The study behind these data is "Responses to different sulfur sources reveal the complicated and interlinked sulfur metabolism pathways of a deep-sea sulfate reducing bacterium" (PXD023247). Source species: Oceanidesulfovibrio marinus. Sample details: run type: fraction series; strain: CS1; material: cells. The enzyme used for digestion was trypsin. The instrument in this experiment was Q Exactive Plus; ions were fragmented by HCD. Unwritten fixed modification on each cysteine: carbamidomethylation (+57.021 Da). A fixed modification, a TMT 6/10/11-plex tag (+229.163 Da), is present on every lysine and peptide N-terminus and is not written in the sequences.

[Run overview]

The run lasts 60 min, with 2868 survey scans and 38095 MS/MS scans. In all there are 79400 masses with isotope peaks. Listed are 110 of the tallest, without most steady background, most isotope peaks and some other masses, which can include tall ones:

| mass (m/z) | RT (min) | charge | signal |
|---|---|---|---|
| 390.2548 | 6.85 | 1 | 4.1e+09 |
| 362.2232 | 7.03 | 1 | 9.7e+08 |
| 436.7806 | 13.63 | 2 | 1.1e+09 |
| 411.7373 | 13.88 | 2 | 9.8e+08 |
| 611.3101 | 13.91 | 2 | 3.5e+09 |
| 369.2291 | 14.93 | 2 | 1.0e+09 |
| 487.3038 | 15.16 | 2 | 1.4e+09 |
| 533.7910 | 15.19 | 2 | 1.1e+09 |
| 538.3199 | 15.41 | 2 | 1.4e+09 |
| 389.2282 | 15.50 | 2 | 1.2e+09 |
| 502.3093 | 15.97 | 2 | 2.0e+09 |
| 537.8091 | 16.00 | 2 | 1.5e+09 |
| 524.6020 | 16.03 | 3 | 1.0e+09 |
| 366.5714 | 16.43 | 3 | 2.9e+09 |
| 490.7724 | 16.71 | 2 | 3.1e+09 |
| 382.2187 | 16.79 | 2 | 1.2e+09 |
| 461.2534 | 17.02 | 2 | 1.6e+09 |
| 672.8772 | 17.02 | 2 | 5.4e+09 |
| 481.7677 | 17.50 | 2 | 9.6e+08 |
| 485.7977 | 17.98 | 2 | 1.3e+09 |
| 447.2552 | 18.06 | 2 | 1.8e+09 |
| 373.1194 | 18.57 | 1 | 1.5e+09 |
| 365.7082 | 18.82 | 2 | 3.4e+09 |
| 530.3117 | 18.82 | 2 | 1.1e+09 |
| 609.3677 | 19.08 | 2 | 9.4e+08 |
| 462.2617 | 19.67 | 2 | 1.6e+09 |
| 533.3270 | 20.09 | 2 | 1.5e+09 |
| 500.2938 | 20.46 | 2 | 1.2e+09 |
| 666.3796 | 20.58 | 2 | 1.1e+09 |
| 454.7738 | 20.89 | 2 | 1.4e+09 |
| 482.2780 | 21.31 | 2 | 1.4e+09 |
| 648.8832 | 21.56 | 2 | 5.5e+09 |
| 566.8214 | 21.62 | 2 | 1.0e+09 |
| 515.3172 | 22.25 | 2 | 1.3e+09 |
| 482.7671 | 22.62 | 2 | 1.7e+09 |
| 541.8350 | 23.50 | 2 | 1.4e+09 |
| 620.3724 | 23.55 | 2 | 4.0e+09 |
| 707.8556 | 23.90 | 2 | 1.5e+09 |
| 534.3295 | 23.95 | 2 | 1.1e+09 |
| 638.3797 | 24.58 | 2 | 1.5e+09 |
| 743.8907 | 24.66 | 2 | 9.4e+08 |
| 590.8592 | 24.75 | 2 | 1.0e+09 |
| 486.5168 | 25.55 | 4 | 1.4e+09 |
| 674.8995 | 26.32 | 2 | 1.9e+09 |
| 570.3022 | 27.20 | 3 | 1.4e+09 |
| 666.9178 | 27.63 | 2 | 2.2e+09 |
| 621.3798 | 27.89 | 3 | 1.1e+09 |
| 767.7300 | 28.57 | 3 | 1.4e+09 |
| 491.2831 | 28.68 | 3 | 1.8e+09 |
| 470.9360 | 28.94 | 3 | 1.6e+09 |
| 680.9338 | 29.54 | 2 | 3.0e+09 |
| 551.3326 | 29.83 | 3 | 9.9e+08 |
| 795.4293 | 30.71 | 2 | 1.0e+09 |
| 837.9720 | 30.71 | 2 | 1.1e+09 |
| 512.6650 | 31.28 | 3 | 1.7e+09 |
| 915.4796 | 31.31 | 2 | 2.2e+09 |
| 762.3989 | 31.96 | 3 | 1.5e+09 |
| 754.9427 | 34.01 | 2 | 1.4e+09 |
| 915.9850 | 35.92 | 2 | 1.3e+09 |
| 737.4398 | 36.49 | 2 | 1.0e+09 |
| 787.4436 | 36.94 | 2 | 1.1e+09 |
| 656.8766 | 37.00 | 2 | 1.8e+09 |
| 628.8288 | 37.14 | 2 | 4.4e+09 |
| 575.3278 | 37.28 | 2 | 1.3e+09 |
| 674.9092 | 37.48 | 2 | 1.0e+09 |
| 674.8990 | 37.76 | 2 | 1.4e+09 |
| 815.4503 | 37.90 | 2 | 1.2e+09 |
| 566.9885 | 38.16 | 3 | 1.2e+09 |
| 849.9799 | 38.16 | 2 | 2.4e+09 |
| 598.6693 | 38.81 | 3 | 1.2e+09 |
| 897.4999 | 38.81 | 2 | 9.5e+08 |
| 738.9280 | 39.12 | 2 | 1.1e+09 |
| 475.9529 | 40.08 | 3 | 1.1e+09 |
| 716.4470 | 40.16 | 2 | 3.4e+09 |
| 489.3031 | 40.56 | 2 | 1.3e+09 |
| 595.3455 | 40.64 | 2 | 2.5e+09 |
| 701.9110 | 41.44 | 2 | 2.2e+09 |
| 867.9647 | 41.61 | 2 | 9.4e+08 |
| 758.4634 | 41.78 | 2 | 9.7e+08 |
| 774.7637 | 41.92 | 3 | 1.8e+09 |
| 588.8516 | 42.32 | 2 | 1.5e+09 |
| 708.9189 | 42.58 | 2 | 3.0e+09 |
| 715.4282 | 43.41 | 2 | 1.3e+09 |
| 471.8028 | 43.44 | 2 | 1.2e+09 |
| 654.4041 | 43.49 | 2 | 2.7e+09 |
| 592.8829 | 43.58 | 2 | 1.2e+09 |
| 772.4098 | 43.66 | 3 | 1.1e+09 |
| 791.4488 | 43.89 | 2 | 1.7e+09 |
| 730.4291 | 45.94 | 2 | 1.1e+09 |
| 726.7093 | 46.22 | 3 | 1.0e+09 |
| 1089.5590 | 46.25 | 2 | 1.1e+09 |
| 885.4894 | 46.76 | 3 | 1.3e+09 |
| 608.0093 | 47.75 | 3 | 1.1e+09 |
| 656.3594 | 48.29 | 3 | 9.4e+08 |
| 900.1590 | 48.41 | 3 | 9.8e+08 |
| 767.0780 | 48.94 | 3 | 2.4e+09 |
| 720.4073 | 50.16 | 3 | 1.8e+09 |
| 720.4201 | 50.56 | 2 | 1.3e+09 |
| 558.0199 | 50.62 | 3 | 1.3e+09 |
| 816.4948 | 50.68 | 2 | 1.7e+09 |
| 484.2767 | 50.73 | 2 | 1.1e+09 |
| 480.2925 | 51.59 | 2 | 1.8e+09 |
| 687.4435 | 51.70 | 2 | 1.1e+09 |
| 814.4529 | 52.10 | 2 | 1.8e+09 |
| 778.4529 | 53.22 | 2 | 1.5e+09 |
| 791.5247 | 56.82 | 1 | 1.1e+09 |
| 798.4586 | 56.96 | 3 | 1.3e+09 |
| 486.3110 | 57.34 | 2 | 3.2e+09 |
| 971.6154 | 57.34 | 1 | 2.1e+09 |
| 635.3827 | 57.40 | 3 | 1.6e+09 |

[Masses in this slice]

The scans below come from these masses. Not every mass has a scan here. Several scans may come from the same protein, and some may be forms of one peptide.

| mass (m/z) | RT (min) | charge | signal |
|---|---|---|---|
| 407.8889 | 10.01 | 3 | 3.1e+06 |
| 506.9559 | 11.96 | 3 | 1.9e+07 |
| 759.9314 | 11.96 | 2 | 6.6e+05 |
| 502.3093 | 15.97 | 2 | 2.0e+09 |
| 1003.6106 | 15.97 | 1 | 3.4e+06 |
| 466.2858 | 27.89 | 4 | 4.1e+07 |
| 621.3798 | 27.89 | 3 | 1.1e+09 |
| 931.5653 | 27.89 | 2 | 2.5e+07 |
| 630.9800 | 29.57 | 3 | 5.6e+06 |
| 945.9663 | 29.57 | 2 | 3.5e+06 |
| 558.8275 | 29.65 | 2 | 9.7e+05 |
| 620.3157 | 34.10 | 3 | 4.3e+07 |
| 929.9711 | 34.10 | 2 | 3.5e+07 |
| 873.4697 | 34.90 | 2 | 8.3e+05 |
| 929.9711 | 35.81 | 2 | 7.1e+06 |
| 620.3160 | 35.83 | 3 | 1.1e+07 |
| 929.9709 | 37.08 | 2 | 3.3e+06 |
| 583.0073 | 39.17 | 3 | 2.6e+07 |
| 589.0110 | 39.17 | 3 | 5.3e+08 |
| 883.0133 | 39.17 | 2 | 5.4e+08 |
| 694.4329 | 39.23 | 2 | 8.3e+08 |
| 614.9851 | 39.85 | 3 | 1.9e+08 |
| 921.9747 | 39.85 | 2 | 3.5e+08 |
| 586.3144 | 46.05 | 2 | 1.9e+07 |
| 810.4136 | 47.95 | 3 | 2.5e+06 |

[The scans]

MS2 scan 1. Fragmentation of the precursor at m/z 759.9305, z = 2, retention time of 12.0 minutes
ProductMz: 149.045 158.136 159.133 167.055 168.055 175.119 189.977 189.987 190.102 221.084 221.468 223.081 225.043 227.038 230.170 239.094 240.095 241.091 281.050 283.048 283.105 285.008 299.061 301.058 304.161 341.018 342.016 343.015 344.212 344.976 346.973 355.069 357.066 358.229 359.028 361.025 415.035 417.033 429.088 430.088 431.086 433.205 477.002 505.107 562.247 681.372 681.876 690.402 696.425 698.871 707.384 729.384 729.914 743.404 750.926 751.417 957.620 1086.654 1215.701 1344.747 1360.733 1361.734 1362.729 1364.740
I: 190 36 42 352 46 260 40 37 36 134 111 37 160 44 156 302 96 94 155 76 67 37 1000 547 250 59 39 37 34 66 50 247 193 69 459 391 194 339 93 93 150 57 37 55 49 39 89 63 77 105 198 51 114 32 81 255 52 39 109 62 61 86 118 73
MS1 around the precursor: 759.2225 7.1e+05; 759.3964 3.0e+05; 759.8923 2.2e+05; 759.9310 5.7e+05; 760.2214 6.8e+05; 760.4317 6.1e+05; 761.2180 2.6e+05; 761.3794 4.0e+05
Peptide call: QIKEEEER
Confidence: 90%
Source protein: Small ribosomal subunit protein bS1 (DQK91_03295, A0A6P1ZKT8)
Assignments: y1 175.119; whole tag 230.170; y2 304.161; b1 358.229; y3 433.205; y4 562.247; prec-H2O(2+) 750.926; prec-NH3(2+) 751.417; b4 957.620; b5 1086.654; b6 1215.701; b7 1344.747

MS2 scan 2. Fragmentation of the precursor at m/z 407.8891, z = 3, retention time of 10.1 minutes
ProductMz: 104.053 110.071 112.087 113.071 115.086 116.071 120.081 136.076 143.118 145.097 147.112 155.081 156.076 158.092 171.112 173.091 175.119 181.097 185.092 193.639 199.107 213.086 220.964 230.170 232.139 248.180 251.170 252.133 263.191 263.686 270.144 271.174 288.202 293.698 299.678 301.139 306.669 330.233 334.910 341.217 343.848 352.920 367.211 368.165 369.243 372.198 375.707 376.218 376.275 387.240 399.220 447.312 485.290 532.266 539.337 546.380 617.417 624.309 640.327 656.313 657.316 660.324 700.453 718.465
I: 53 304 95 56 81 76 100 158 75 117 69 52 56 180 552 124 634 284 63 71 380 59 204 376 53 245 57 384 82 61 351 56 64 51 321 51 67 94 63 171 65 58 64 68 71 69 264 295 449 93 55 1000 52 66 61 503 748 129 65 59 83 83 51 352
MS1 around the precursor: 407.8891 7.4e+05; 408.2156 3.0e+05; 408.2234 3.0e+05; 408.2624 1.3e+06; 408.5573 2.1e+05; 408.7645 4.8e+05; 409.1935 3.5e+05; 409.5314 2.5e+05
Peptide call: unidentified

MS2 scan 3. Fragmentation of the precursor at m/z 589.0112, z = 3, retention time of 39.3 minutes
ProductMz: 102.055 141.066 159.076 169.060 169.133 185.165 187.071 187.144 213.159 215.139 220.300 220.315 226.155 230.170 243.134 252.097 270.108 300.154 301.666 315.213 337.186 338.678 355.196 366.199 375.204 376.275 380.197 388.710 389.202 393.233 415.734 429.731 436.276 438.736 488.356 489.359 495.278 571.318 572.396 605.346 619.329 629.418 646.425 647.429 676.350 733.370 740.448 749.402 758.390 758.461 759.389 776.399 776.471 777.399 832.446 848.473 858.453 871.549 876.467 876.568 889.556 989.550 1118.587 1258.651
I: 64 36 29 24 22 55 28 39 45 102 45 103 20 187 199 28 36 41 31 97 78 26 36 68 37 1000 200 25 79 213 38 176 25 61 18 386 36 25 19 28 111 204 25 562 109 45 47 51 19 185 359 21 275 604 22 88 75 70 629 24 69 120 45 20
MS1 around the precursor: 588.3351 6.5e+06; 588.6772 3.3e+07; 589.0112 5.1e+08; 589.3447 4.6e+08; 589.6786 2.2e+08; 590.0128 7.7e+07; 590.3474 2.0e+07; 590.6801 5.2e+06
Peptide call: YPEGTVLEGTIK
Confidence: 99%
Source protein: Small ribosomal subunit protein bS1 (DQK91_03295, A0A6P1ZKT8)
Assignments: E immonium 102.055; int. GT-H2O 141.066; int. GT 159.076; int. EG-H2O 169.060; int. VL-CO 185.165; int. EG 187.071; int. TI-CO 187.144; int. VL 213.159; int. TI 215.139; whole tag 230.170; int. LE 243.134; int. LEG 300.154; y4-H2O(2+) 315.213; y1 376.275; b1 393.233; y6-H2O(2+) 436.276; y2 489.359; y3-H2O 572.396; b3 619.329; y4-H2O 629.418; y4 647.429; b4 676.350; a5 749.402; y5-H2O 758.461; b5-H2O 759.389; y5 776.471; b5 777.399; a6 848.473; b6-H2O 858.453; y6-H2O 871.549; b6 876.467; y6 889.556; b7 989.550; b8 1118.587; b10-H2O 1258.651

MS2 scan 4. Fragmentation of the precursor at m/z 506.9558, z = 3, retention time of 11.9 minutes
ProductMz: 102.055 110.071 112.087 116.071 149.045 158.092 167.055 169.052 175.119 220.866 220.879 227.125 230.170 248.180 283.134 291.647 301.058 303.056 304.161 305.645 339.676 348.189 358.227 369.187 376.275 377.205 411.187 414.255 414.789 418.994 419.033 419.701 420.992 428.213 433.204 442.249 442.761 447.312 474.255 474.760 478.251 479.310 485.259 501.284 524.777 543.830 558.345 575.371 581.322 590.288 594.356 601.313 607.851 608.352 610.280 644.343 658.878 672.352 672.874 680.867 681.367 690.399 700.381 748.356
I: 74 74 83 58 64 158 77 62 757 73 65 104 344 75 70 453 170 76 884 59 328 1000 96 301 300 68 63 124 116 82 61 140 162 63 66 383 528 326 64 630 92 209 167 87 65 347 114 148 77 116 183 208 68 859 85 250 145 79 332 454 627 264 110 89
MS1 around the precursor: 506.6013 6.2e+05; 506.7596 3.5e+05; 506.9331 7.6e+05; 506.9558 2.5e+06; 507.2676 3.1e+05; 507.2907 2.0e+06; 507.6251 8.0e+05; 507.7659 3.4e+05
The same neutral mass as scan 1, at another charge and at about the same time. The peaks in common include scan 1's b1, y1, y2 and y3.
Peptide call: QIKEEEER
Confidence: 99%
Source protein: Small ribosomal subunit protein bS1 (DQK91_03295, A0A6P1ZKT8)
Assignments: E immonium 102.055; R-NH3 immonium 112.087; y1-NH3 158.092; y1 175.119; whole tag 230.170; y2 304.161; b1 358.227; b3(2+) 414.789; y3 433.204; b4(2+) 479.310; prec-NH3(3+) 501.284; y6(2+) 524.777; b5(2+) 543.830; y7(2+) 581.322; b6(2+) 608.352; b7(2+) 672.874

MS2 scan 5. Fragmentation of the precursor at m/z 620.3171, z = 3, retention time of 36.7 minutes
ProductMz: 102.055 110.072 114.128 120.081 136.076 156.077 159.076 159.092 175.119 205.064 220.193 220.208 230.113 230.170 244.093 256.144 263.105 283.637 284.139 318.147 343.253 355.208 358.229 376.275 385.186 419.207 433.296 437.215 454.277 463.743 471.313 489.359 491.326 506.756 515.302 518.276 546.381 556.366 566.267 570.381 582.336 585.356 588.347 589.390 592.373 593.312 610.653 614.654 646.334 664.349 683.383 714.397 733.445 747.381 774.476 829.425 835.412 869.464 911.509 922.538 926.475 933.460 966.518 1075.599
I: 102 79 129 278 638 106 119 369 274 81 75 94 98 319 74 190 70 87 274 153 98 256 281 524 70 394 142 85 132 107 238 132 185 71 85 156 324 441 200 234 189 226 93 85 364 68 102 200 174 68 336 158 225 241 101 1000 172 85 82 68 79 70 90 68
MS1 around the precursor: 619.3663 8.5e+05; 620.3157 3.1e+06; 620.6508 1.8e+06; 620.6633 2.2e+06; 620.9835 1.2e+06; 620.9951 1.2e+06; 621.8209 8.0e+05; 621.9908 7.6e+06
Peptide call: QLNEDPWTQVPM[Oxidation]R
Confidence: 99%
Source protein: Small ribosomal subunit protein bS1 (DQK91_03295, A0A6P1ZKT8)
Assignments: E immonium 102.055; W immonium 159.092; y1 175.119; whole tag 230.170; y3-CH4SO 355.208; b1 358.229; int. PWT 385.186; y3 419.207; y4-CH4SO 454.277; b2 471.313; y8-H2O(2+) 506.756; y4 518.276; y5-CH4SO 582.336; b3 585.356; y5 646.334; y6-CH4SO 683.383; b4 714.397; y6 747.381; b5 829.425; y7-CH4SO 869.464; b6 926.475; y7 933.460; y8-CH4SO 966.518

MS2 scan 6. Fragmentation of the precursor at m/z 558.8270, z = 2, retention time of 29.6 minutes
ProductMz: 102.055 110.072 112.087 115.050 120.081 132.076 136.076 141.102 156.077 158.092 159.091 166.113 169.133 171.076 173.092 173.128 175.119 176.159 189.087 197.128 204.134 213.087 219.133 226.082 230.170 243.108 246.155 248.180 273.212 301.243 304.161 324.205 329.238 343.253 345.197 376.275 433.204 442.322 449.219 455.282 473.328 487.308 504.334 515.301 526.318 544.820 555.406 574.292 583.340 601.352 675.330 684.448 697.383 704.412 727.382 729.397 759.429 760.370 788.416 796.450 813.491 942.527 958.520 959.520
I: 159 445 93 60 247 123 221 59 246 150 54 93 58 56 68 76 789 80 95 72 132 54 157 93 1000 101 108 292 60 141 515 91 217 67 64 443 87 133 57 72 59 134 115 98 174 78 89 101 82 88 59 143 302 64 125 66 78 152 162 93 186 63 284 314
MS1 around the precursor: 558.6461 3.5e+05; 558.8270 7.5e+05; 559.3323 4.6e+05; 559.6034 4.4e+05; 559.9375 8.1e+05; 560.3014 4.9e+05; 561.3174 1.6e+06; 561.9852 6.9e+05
Peptide call: VLLEEER
Confidence: 99%
Source protein: Small ribosomal subunit protein bS1 (DQK91_03295, A0A6P1ZKT8)
Assignments: E immonium 102.055; R-NH3 immonium 112.087; y1-NH3 158.092; y1 175.119; whole tag 230.170; a1 301.243; y2 304.161; b1 329.238; y3 433.204; b2 442.322; b3 555.406; y5 675.330; b4 684.448; y6 788.416; b5 813.491; b6 942.527

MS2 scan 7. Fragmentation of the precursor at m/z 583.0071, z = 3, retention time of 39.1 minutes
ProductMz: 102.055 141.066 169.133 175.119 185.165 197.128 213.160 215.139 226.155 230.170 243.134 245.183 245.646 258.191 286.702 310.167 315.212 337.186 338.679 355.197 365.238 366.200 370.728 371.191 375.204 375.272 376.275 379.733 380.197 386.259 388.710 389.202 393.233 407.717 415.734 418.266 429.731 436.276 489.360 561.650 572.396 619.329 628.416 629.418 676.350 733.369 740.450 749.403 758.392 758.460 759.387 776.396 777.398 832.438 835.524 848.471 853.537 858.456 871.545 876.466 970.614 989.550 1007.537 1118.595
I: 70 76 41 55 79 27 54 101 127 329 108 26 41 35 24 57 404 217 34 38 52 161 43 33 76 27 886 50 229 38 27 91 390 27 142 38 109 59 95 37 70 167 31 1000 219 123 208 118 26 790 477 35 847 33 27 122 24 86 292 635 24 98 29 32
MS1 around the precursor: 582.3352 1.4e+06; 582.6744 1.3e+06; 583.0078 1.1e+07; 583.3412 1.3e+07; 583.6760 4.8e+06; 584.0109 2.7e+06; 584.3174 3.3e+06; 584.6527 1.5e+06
Against scan 3, this peptide measures about 18.01 Da lighter. Shared peaks include that scan's b3, b4, b5, b6, b7, b8, y1 and y2. Shifted by that mass: scan 3's y4 to 629.418, y5 to 758.460, y6 to 871.545.
Peptide call: YPEGTVLEGT[Dehydrated]IK
Confidence: 90%
Source protein: Small ribosomal subunit protein bS1 (DQK91_03295, A0A6P1ZKT8)
Assignments: E immonium 102.055; int. GT[Dehydrated] 141.066; int. T[Dehydrated]I-CO 169.133; int. VL-CO 185.165; int. T[Dehydrated]I 197.128; int. VL 213.160; int. LE-CO 215.139; whole tag 230.170; int. LE 243.134; y2(2+) 245.183; y3(2+) 286.702; y4(2+) 315.212; a1 365.238; y5-H2O(2+) 370.728; y1 376.275; y5(2+) 379.733; b1 393.233; y6(2+) 436.276; y2 489.360; y3 572.396; b3 619.329; y4 629.418; b4 676.350; y5-H2O 740.450; a5 749.403; y5 758.460; b5-H2O 759.387; b5 777.398; a6 848.471; y6-H2O 853.537; b6-H2O 858.456; y6 871.545; b6 876.466; y7 970.614; b7 989.550; b8 1118.595

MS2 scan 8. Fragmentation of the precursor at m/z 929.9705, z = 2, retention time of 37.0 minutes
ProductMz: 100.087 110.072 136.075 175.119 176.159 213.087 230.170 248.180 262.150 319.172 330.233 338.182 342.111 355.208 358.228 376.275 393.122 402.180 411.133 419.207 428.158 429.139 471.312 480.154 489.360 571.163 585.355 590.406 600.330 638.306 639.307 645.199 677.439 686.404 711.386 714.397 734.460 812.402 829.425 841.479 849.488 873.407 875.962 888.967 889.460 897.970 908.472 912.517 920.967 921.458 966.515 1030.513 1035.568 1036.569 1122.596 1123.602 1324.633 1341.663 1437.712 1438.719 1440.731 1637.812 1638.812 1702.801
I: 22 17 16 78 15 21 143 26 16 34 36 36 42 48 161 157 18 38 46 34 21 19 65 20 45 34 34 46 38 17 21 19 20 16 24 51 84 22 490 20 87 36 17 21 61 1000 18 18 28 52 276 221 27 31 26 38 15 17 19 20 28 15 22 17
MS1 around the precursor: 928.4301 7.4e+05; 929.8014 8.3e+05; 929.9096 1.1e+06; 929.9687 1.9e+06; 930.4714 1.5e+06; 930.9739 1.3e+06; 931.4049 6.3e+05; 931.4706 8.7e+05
The same neutral mass as scan 5, in a different charge state and at about the same time. Shared peaks include that scan's b1, b2, b3, b4, b5, y1 and y3.
Peptide call: QLNEDPWTQVPM[Oxidation]R
Confidence: 99%
Source protein: Small ribosomal subunit protein bS1 (DQK91_03295, A0A6P1ZKT8)
Assignments: y1 175.119; whole tag 230.170; a1 330.233; y3-CH4SO 355.208; b1 358.228; y3-NH3 402.180; y3 419.207; b2 471.312; b3 585.355; a4 686.404; b4 714.397; b5-NH3 812.402; b5 829.425; prec-CH4SO(2+) 897.970; b6-H2O 908.472; prec-H2O(2+) 920.967; prec-NH3(2+) 921.458; y8-CH4SO 966.515; y8 1030.513; b9-NH3 1324.633; b9 1341.663; y12-CH4SO 1437.712; y12-CH4SO+i 1438.719; b10 1440.731

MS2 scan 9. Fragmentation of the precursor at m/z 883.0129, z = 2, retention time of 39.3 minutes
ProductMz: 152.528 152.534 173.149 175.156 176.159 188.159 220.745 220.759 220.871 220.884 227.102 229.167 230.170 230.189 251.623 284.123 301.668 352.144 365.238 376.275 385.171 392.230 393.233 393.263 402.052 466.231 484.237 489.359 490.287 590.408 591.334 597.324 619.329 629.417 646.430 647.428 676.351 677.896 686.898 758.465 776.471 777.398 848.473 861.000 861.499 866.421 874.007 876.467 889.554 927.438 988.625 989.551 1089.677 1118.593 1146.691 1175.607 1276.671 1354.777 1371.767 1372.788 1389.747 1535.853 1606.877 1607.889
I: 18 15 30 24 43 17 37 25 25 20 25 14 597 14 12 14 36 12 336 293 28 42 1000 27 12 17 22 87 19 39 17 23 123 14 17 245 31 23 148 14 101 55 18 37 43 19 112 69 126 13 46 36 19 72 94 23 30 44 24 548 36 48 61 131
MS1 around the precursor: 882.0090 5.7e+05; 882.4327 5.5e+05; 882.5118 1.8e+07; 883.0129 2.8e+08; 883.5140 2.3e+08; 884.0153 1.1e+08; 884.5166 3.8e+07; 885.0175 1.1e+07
The same neutral mass as scan 3, in a different charge state and at about the same time. Shared peaks include that scan's b6, b7, b8, y1, y2, y4, y5 and y6.
Peptide call: YPEGTVLEGTIK
Confidence: 99%
Source protein: Small ribosomal subunit protein bS1 (DQK91_03295, A0A6P1ZKT8)
Assignments: int. PE 227.102; whole tag 230.170; int. PEG 284.123; a1 365.238; y1 376.275; int. PEGT 385.171; b1 393.233; int. PEGTV 484.237; y2 489.359; b2 490.287; y3 590.408; a3 591.334; int. PEGTVL 597.324; b3 619.329; y4-H2O 629.417; y4 647.428; b4 676.351; y11-H2O(2+) 677.896; y11(2+) 686.898; y5-H2O 758.465; y5 776.471; b5 777.398; a6 848.473; prec-H2O(2+) 874.007; b6 876.467; y6 889.554; y7 988.625; b7 989.551; y8 1089.677; b8 1118.593; y9 1146.691; b9 1175.607; b10 1276.671; y11-H2O 1354.777; y11 1372.788; b11 1389.747

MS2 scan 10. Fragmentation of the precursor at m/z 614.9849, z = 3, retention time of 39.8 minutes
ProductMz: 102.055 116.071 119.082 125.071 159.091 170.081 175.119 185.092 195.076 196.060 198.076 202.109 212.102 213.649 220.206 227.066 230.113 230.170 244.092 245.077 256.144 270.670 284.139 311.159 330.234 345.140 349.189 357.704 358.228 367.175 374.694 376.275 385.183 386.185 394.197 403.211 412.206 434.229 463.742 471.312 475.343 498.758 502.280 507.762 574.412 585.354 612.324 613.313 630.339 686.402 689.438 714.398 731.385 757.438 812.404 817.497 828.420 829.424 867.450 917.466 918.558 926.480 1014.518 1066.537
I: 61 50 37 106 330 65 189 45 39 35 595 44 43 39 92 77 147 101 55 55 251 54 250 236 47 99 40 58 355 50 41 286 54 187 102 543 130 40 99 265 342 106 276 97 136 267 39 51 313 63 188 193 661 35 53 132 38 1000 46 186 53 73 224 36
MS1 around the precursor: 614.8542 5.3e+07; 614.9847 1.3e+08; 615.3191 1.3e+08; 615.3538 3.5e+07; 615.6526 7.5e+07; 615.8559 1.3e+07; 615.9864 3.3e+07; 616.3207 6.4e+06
Against scan 8, the neutral mass is about 15.99 Da lighter. Shared peaks include scan 8's b1, b2, b3, b4, b5 and y1. Shifted by that mass: scan 8's y3 to 403.211, y8 to 1014.518.
Peptide call: QLNEDPWTQVPMR
Confidence: 99%
Source protein: Small ribosomal subunit protein bS1 (DQK91_03295, A0A6P1ZKT8)
Assignments: E immonium 102.055; W immonium 159.091; y1 175.119; y3(2+) 202.109; int. TQ-H2O 212.102; int. ED-H2O 227.066; int. TQ 230.113; whole tag 230.170; int. NE 244.092; int. ED 245.077; int. PW-CO 256.144; int. PW 284.139; a1 330.234; b1 358.228; int. PWT-H2O 367.175; int. PWT 385.183; y3-NH3 386.185; y3 403.211; b2 471.312; y8-H2O(2+) 498.758; y4 502.280; y8(2+) 507.762; b3 585.354; y5-NH3 613.313; y5 630.339; a4 686.402; b4 714.398; y6 731.385; b5-NH3 812.404; b5 829.424; y7 917.466; b6 926.480; y8 1014.518

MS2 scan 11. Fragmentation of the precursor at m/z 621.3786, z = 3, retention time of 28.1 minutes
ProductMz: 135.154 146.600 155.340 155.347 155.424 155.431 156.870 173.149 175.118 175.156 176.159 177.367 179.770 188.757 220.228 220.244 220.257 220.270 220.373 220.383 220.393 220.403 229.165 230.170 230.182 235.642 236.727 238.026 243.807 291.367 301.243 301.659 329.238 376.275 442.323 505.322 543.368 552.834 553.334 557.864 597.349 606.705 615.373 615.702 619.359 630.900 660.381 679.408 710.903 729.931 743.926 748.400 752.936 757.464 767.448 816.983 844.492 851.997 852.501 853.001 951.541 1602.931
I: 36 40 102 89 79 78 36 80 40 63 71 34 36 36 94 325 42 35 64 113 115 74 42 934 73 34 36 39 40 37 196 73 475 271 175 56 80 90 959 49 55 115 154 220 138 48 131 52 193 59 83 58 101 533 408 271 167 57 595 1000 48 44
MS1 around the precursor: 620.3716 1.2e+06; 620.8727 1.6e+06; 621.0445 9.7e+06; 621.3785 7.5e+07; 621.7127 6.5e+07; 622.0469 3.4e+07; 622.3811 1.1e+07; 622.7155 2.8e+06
Peptide call: VLTVDKENEK
Confidence: 99%
Source protein: Small ribosomal subunit protein bS1 (DQK91_03295, A0A6P1ZKT8)
Assignments: whole tag 230.170; a1 301.243; b1 329.238; y1 376.275; b2 442.323; y2 505.322; b3 543.368; y5(2+) 553.334; b6(2+) 557.864; prec-H2O(3+) 615.373; prec-NH3(3+) 615.702; y3 619.359; y7(2+) 660.381; b8(2+) 679.408; y8(2+) 710.903; b9(2+) 743.926; y4 748.400; b5 757.464; y9(2+) 767.448

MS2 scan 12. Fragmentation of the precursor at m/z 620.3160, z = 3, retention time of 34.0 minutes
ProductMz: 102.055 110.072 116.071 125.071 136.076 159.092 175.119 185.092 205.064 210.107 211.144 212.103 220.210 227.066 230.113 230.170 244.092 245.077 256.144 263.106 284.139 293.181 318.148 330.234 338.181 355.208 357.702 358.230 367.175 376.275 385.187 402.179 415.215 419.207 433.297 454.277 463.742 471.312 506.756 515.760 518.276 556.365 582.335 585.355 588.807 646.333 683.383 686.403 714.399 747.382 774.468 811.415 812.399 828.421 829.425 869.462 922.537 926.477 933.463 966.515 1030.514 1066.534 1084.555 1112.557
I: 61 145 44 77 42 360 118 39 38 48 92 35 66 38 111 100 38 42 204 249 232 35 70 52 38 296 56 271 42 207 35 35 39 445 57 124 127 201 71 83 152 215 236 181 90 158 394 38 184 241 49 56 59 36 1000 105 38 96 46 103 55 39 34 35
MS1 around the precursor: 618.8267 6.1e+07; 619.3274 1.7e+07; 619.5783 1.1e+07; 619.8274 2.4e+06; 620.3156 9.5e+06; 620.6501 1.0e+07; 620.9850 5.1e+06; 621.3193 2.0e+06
The same neutral mass as scan 8, at another charge, but 3 min earlier. The peaks in common include that scan's b1, b2, b3, b4, b5, y1, y3 and y8.
Peptide call: QLNEDPWTQVPM[Oxidation]R
Confidence: 99%
Source protein: Small ribosomal subunit protein bS1 (DQK91_03295, A0A6P1ZKT8)
Assignments: E immonium 102.055; W immonium 159.092; y1 175.119; y3(2+) 210.107; int. TQ-H2O 212.103; int. ED-H2O 227.066; int. TQ 230.113; whole tag 230.170; int. NE 244.092; int. ED 245.077; int. PW-CO 256.144; int. PW 284.139; a1 330.234; y3-CH4SO 355.208; b1 358.230; int. PWT-H2O 367.175; int. PWT 385.187; y3-NH3 402.179; y3 419.207; y4-CH4SO 454.277; b2 471.312; y8-H2O(2+) 506.756; y8(2+) 515.760; y4 518.276; y5-CH4SO 582.335; b3 585.355; y5 646.333; y6-CH4SO 683.383; a4 686.403; b4 714.399; y6 747.382; b5-H2O 811.415; b5-NH3 812.399; b5 829.425; y7-CH4SO 869.462; b6 926.477; y7 933.463; y8-CH4SO 966.515; y8 1030.514; a7 1084.555; b7 1112.557

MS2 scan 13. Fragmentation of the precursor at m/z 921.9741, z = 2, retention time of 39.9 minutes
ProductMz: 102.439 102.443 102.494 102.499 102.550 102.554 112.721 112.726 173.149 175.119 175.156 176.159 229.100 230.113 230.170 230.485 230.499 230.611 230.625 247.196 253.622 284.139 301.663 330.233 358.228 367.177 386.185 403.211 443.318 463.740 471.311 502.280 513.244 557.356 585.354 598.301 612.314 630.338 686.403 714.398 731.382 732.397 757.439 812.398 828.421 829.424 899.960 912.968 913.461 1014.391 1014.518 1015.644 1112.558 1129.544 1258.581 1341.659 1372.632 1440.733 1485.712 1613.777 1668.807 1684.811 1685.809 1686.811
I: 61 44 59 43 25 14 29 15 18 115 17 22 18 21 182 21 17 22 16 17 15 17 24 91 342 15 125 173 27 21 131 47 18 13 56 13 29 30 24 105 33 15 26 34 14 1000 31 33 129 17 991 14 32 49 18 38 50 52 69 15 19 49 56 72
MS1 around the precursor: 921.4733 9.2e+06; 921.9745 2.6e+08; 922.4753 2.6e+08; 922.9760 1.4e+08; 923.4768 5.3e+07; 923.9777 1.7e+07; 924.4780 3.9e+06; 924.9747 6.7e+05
The same neutral mass as scan 10, in a different charge state and at about the same time. Shared peaks include that scan's b4, b5, y1, y3, y4, y5, y6 and y8.
Peptide call: QLNEDPWTQVPMR
Confidence: 99%
Source protein: Small ribosomal subunit protein bS1 (DQK91_03295, A0A6P1ZKT8)
Assignments: y1 175.119; int. PM 229.100; int. TQ 230.113; whole tag 230.170; int. PW 284.139; a1 330.233; b1 358.228; y3-NH3 386.185; y3 403.211; a2 443.318; b2 471.311; y4 502.280; int. PWTQ 513.244; a3 557.356; b3 585.354; int. PWTQV 612.314; y5 630.338; a4 686.403; b4 714.398; y6 731.382; b5-NH3 812.398; b5 829.424; prec-H2O(2+) 912.968; prec-NH3(2+) 913.461; y8 1014.518; b7 1112.558; y9 1129.544; y10 1258.581; b9 1341.659; y11 1372.632; b10 1440.733; y12 1485.712; b12 1668.807

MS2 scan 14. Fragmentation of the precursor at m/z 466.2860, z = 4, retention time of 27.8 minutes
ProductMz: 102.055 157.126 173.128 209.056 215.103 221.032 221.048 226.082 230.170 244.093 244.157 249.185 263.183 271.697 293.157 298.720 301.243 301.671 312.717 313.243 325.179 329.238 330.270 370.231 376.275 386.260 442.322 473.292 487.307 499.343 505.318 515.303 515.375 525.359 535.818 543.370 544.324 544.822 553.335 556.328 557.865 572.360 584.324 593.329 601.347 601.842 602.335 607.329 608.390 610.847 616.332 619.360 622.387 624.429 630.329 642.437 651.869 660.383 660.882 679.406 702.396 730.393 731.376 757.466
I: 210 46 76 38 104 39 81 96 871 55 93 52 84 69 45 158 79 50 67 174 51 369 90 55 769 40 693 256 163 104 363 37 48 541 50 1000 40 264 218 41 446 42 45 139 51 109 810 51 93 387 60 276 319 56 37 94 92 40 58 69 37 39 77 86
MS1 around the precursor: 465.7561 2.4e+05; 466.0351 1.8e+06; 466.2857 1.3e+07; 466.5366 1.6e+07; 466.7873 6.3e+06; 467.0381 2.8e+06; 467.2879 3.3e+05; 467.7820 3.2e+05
The same neutral mass as scan 11, at another charge and at about the same time. Shared peaks include that scan's b5, b6(2+), b8(2+), y1, y2, y3, y5(2+) and y7(2+).
Peptide call: VLTVDKENEK
Confidence: 99%
Source protein: Small ribosomal subunit protein bS1 (DQK91_03295, A0A6P1ZKT8)
Assignments: E immonium 102.055; int. VD 215.103; int. EN-H2O 226.082; whole tag 230.170; int. EN 244.093; y2-H2O(2+) 244.157; a1 301.243; y3-NH3(2+) 301.671; b1 329.238; y1 376.275; b2 442.322; int. DK 473.292; y2-H2O 487.307; y2 505.318; a3 515.375; b3-H2O 525.359; b3 543.370; y5-H2O(2+) 544.324; y5-NH3(2+) 544.822; y5(2+) 553.335; b6(2+) 557.865; int. VDK 572.360; y3-H2O 601.347; y6-H2O(2+) 601.842; y3-NH3 602.335; y6(2+) 610.847; y3 619.360; b7(2+) 622.387; b4-H2O 624.429; b4 642.437; y7-NH3(2+) 651.869; y7(2+) 660.383; y7(2+)+i 660.882; b8(2+) 679.406; y8-NH3(2+) 702.396; y4-H2O 730.393; y4-NH3 731.376; b5 757.466

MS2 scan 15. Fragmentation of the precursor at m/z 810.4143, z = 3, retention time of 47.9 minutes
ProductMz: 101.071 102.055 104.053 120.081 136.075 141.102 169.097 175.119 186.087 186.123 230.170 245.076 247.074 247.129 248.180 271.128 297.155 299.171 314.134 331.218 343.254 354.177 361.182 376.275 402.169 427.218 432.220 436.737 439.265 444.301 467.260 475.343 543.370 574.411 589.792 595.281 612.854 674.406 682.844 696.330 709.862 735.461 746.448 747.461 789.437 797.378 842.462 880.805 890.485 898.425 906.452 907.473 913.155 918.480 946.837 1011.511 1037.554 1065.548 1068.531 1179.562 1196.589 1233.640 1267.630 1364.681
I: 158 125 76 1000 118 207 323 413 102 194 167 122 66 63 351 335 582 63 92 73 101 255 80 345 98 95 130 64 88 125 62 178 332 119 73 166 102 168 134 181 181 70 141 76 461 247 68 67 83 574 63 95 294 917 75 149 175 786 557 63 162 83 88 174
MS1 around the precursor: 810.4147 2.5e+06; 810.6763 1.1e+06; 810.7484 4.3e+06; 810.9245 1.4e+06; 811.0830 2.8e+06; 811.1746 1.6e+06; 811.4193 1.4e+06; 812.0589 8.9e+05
Peptide call: TLVMDEFPAQGITTTYAADR
Confidence: 99%
Source protein: Alkaline phosphatase (E8L03_06100, A0ABX6ND43)
Assignments: Q immonium 101.071; E immonium 102.055; M immonium 104.053; F immonium 120.081; Y immonium 136.075; int. PA-CO 141.102; int. PA 169.097; y1 175.119; int. QG 186.087; whole tag 230.170; int. DE 245.076; int. MD 247.074; int. PAQ 297.155; int. QGI 299.171; b1 331.218; int. PAQG 354.177; y3 361.182; y4 432.220; b2 444.301; int. PAQGI 467.260; b3 543.370; y11-H2O(2+) 589.792; y5 595.281; b4 674.406; y13(2+) 682.844; y6 696.330; b5 789.437; y7 797.378; a6 890.485; y8 898.425; b6 918.480; y9 1011.511; a7 1037.554; b7 1065.548; y10 1068.531; y11-NH3 1179.562; y11 1196.589; b9 1233.640; y12 1267.630; y13 1364.681

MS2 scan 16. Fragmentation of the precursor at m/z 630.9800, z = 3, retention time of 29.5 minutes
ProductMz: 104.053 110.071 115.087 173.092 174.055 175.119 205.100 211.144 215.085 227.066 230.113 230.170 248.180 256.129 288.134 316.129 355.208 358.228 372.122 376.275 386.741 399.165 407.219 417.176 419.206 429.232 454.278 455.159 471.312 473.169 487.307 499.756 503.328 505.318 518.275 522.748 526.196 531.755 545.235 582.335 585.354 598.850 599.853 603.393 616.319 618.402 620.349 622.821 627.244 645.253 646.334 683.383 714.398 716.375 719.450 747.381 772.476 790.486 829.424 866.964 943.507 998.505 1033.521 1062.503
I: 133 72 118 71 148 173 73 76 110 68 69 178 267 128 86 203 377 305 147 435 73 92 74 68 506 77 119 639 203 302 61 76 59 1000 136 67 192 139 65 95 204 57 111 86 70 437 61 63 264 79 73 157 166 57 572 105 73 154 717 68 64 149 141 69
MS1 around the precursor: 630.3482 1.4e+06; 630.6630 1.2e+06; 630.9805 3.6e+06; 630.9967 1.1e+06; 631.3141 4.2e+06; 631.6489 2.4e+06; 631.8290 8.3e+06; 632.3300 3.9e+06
Against scan 5, this peptide measures about 31.99 Da heavier. Shared peaks include that scan's b3, b4, b5, y1, y3, y4, y5 and y6.
Peptide call: QLNEDPW[Dioxidation]TQVPM[Oxidation]R
Confidence: 85%
Lower-ranked matches: something else, probability 15%
Source protein: Small ribosomal subunit protein bS1 (DQK91_03295, A0A6P1ZKT8)
Assignments: M immonium 104.053; y1 175.119; whole tag 230.170; y3-CH4SO 355.208; b1 358.228; int. PW[Dioxidation]T-H2O 399.165; int. PW[Dioxidation]T 417.176; y3 419.206; y4-CH4SO 454.278; b2 471.312; y8-CH4SO(2+) 499.756; y4 518.275; y8-H2O(2+) 522.748; y8(2+) 531.755; int. PW[Dioxidation]TQ 545.235; y5-CH4SO 582.335; b3 585.354; y5 646.334; y6-CH4SO 683.383; b4 714.398; y6 747.381; b5 829.424; y8-CH4SO 998.505; y8 1062.503

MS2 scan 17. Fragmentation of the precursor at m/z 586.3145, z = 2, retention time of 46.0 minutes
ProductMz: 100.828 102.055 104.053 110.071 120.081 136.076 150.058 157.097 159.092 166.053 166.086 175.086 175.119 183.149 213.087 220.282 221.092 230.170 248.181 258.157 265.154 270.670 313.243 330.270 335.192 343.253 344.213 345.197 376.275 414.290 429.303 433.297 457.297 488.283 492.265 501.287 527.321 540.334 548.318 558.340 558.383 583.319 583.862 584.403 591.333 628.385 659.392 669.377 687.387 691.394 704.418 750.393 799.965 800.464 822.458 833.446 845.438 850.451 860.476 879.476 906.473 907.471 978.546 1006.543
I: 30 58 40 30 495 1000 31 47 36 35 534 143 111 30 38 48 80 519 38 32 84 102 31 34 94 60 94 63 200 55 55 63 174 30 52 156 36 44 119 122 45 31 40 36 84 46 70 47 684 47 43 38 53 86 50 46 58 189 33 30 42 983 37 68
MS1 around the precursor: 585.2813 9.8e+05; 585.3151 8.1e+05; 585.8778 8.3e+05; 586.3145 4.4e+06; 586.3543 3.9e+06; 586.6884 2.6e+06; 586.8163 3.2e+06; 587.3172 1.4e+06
Peptide call: NITEYGVF
Confidence: 99%
Source protein: Small ribosomal subunit protein bS1 (DQK91_03295, A0A6P1ZKT8)
Assignments: E immonium 102.055; F immonium 120.081; Y immonium 136.076; int. GV 157.097; y1 166.086; int. YG 221.092; whole tag 230.170; y2 265.154; b1 344.213; a2 429.303; b2 457.297; b3-H2O 540.334; b3 558.340; a4 659.392; b4-H2O 669.377; b4 687.387; a5 822.458; b5 850.451; a6 879.476; b6 907.471; a7 978.546; b7 1006.543

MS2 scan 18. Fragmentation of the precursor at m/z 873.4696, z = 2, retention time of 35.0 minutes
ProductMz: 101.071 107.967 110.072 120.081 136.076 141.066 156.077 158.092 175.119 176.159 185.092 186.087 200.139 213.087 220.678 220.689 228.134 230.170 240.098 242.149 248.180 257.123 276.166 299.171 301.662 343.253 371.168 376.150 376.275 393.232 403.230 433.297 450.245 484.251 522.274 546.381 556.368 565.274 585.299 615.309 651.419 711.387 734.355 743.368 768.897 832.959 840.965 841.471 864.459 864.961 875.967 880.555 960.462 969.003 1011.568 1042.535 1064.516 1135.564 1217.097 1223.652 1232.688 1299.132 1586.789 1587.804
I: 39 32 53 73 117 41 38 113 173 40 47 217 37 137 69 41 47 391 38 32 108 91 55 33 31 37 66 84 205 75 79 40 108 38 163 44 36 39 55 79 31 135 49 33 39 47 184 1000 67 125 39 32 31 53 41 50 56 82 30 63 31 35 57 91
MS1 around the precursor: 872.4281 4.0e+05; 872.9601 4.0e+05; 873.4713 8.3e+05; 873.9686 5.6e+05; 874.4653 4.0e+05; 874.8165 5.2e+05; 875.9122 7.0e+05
Peptide call: unassigned

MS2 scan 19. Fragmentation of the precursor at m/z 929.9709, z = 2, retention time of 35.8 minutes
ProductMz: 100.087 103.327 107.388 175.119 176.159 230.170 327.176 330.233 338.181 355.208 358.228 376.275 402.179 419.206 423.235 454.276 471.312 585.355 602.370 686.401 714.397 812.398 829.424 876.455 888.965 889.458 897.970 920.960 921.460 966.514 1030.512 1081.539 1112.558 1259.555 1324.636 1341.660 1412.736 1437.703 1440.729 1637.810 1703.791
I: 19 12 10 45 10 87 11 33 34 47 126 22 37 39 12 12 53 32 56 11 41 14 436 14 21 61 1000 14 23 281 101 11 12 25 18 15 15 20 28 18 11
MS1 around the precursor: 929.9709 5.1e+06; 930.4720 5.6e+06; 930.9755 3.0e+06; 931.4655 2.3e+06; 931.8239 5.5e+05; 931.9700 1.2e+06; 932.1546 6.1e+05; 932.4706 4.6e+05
Same precursor as scan 8. Shared peaks include scan 8's b3, b4, b5, b9, b10, y1, y3 and y8.
Peptide call: QLNEDPWTQVPM[Oxidation]R
Confidence: 99%
Source protein: Small ribosomal subunit protein bS1 (DQK91_03295, A0A6P1ZKT8)
Assignments: y1 175.119; whole tag 230.170; a1 330.233; y3-CH4SO 355.208; b1 358.228; y3-NH3 402.179; y3 419.206; y4-CH4SO 454.276; b2 471.312; b3 585.355; a4 686.401; b4 714.397; b5-NH3 812.398; b5 829.424; prec-CH4SO(2+) 897.970; prec-H2O(2+) 920.960; prec-NH3(2+) 921.460; y8-CH4SO 966.514; y8 1030.512; y9-CH4SO 1081.539; b7 1112.558; b9-NH3 1324.636; b9 1341.660; a10 1412.736; y12-CH4SO 1437.703; b10 1440.729

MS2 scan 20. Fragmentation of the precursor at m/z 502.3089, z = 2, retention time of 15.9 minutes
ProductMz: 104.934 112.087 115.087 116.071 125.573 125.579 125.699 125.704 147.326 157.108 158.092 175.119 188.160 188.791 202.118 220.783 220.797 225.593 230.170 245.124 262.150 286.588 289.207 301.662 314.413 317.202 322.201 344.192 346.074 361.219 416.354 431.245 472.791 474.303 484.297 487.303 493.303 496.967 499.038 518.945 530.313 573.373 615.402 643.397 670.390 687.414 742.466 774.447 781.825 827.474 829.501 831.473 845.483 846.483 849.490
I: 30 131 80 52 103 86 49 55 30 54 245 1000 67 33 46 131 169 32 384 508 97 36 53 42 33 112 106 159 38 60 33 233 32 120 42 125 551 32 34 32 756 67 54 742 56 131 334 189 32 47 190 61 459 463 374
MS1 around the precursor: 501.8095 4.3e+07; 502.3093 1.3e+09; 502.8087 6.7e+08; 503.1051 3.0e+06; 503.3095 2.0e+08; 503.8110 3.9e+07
Peptide call: SNVIVSR
Confidence: 99%
Source protein: Small ribosomal subunit protein bS1 (DQK91_03295, A0A6P1ZKT8)
Assignments: R-NH3 immonium 112.087; y1-H2O 157.108; y1-NH3 158.092; y1 175.119; whole tag 230.170; y2-NH3 245.124; y2 262.150; a1 289.207; b1 317.202; y3-NH3 344.192; y3 361.219; b2 431.245; y4 474.303; prec-H2O(2+) 493.303; b3 530.313; y5 573.373; a4 615.402; b4 643.397; y6-NH3 670.390; y6 687.414; b5 742.466; b6 829.501

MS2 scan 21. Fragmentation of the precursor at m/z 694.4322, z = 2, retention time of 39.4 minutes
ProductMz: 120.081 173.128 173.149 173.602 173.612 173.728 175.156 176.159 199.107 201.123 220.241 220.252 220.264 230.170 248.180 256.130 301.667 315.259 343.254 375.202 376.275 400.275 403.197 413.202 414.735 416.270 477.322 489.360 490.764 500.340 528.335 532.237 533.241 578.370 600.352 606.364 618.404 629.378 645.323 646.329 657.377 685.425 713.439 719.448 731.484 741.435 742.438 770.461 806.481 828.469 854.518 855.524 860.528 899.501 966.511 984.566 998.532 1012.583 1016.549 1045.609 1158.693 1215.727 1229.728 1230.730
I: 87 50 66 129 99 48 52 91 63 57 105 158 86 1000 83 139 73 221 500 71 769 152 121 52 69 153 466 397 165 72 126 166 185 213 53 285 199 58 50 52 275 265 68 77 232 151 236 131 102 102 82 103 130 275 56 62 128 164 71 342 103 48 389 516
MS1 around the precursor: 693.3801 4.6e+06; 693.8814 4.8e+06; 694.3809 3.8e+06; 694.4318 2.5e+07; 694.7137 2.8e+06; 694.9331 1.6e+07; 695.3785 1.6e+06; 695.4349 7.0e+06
Peptide call: LGQELELK
Confidence: 99%
Source protein: Small ribosomal subunit protein bS1 (DQK91_03295, A0A6P1ZKT8)
Assignments: whole tag 230.170; a1 315.259; b1 343.254; y1 376.275; b2 400.275; y2 489.360; a3 500.340; b3 528.335; y3 618.404; a4 629.378; b4 657.377; prec-H2O(2+) 685.425; y4 731.484; b5 770.461; y5 860.528; b6 899.501; b7 1012.583; y7 1045.609

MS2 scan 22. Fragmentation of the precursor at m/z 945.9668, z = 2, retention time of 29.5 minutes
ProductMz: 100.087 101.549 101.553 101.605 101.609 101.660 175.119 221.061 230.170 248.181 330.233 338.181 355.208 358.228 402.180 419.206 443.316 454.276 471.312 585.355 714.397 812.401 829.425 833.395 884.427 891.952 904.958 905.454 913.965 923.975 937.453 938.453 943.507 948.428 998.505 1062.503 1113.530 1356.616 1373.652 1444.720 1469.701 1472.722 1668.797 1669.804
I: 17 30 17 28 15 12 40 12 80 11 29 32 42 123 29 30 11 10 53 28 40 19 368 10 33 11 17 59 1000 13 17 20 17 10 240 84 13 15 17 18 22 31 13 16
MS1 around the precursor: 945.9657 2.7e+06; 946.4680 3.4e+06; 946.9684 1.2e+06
The same neutral mass as scan 16, at another charge and at about the same time. Recurring here: that scan's b1, b2, b3, b4, b5, y1, y3 and y8.
Peptide call: QLNEDPW[Dioxidation]TQVPM[Oxidation]R
Confidence: 85%
Lower-ranked matches: something else, probability 15%
Source protein: Small ribosomal subunit protein bS1 (DQK91_03295, A0A6P1ZKT8)
Assignments: y1 175.119; whole tag 230.170; a1 330.233; y3-CH4SO 355.208; b1 358.228; y3-NH3 402.180; y3 419.206; a2 443.316; y4-CH4SO 454.276; b2 471.312; b3 585.355; b4 714.397; b5-NH3 812.401; b5 829.425; prec-CH4SO(2+) 913.965; prec-NH3(2+) 937.453; y7-NH3 948.428; y8-CH4SO 998.505; y8 1062.503; y9-CH4SO 1113.530; b9-NH3 1356.616; b9 1373.652; a10 1444.720; y12-CH4SO 1469.701; b10 1472.722

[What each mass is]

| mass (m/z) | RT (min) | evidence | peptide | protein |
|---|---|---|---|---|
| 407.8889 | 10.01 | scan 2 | unknown | - |
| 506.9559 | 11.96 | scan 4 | QIKEEEER | Small ribosomal subunit protein bS1 (A0A6P1ZKT8) |
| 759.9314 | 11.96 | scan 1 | QIKEEEER | Small ribosomal subunit protein bS1 (A0A6P1ZKT8) |
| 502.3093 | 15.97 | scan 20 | SNVIVSR | Small ribosomal subunit protein bS1 (A0A6P1ZKT8) |
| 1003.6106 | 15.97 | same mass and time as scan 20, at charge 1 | SNVIVSR | Small ribosomal subunit protein bS1 (A0A6P1ZKT8) |
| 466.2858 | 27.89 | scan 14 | VLTVDKENEK | Small ribosomal subunit protein bS1 (A0A6P1ZKT8) |
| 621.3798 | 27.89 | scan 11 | VLTVDKENEK | Small ribosomal subunit protein bS1 (A0A6P1ZKT8) |
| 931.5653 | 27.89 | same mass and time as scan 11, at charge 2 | VLTVDKENEK | Small ribosomal subunit protein bS1 (A0A6P1ZKT8) |
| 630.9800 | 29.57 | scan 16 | QLNEDPW[Dioxidation]TQVPM[Oxidation]R | Small ribosomal subunit protein bS1 (A0A6P1ZKT8) |
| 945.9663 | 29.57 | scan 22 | QLNEDPW[Dioxidation]TQVPM[Oxidation]R | Small ribosomal subunit protein bS1 (A0A6P1ZKT8) |
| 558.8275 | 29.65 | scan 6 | VLLEEER | Small ribosomal subunit protein bS1 (A0A6P1ZKT8) |
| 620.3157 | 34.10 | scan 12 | QLNEDPWTQVPM[Oxidation]R | Small ribosomal subunit protein bS1 (A0A6P1ZKT8) |
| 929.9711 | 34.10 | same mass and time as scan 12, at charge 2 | QLNEDPWTQVPM[Oxidation]R | Small ribosomal subunit protein bS1 (A0A6P1ZKT8) |
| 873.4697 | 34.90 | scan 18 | unknown | - |
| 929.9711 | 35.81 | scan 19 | QLNEDPWTQVPM[Oxidation]R | Small ribosomal subunit protein bS1 (A0A6P1ZKT8) |
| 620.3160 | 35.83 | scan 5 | QLNEDPWTQVPM[Oxidation]R | Small ribosomal subunit protein bS1 (A0A6P1ZKT8) |
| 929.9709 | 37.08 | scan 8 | QLNEDPWTQVPM[Oxidation]R | Small ribosomal subunit protein bS1 (A0A6P1ZKT8) |
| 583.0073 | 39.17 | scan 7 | YPEGTVLEGT[Dehydrated]IK | Small ribosomal subunit protein bS1 (A0A6P1ZKT8) |
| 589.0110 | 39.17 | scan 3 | YPEGTVLEGTIK | Small ribosomal subunit protein bS1 (A0A6P1ZKT8) |
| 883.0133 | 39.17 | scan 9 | YPEGTVLEGTIK | Small ribosomal subunit protein bS1 (A0A6P1ZKT8) |
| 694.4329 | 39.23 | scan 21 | LGQELELK | Small ribosomal subunit protein bS1 (A0A6P1ZKT8) |
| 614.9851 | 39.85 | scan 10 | QLNEDPWTQVPMR | Small ribosomal subunit protein bS1 (A0A6P1ZKT8) |
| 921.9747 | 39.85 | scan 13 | QLNEDPWTQVPMR | Small ribosomal subunit protein bS1 (A0A6P1ZKT8) |
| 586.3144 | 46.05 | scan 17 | NITEYGVF | Small ribosomal subunit protein bS1 (A0A6P1ZKT8) |
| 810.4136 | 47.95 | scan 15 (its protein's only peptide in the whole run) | TLVMDEFPAQGITTTYAADR | Alkaline phosphatase (A0ABX6ND43) (rests on one peptide) |

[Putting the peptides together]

- Scans 1, 3, 4, 5, 6, 7, 8, 9, 10, 11, 12, 13, 14, 16, 17, 19, 20, 21 and 22: 8 peptides of Small ribosomal subunit protein bS1 (DQK91_03295, A0A6P1ZKT8). These scans cover residues 180-186, 188-194, 217-224, 253-260, 377-388, 435-444, 451-463 and 537-544 of its 575 residues.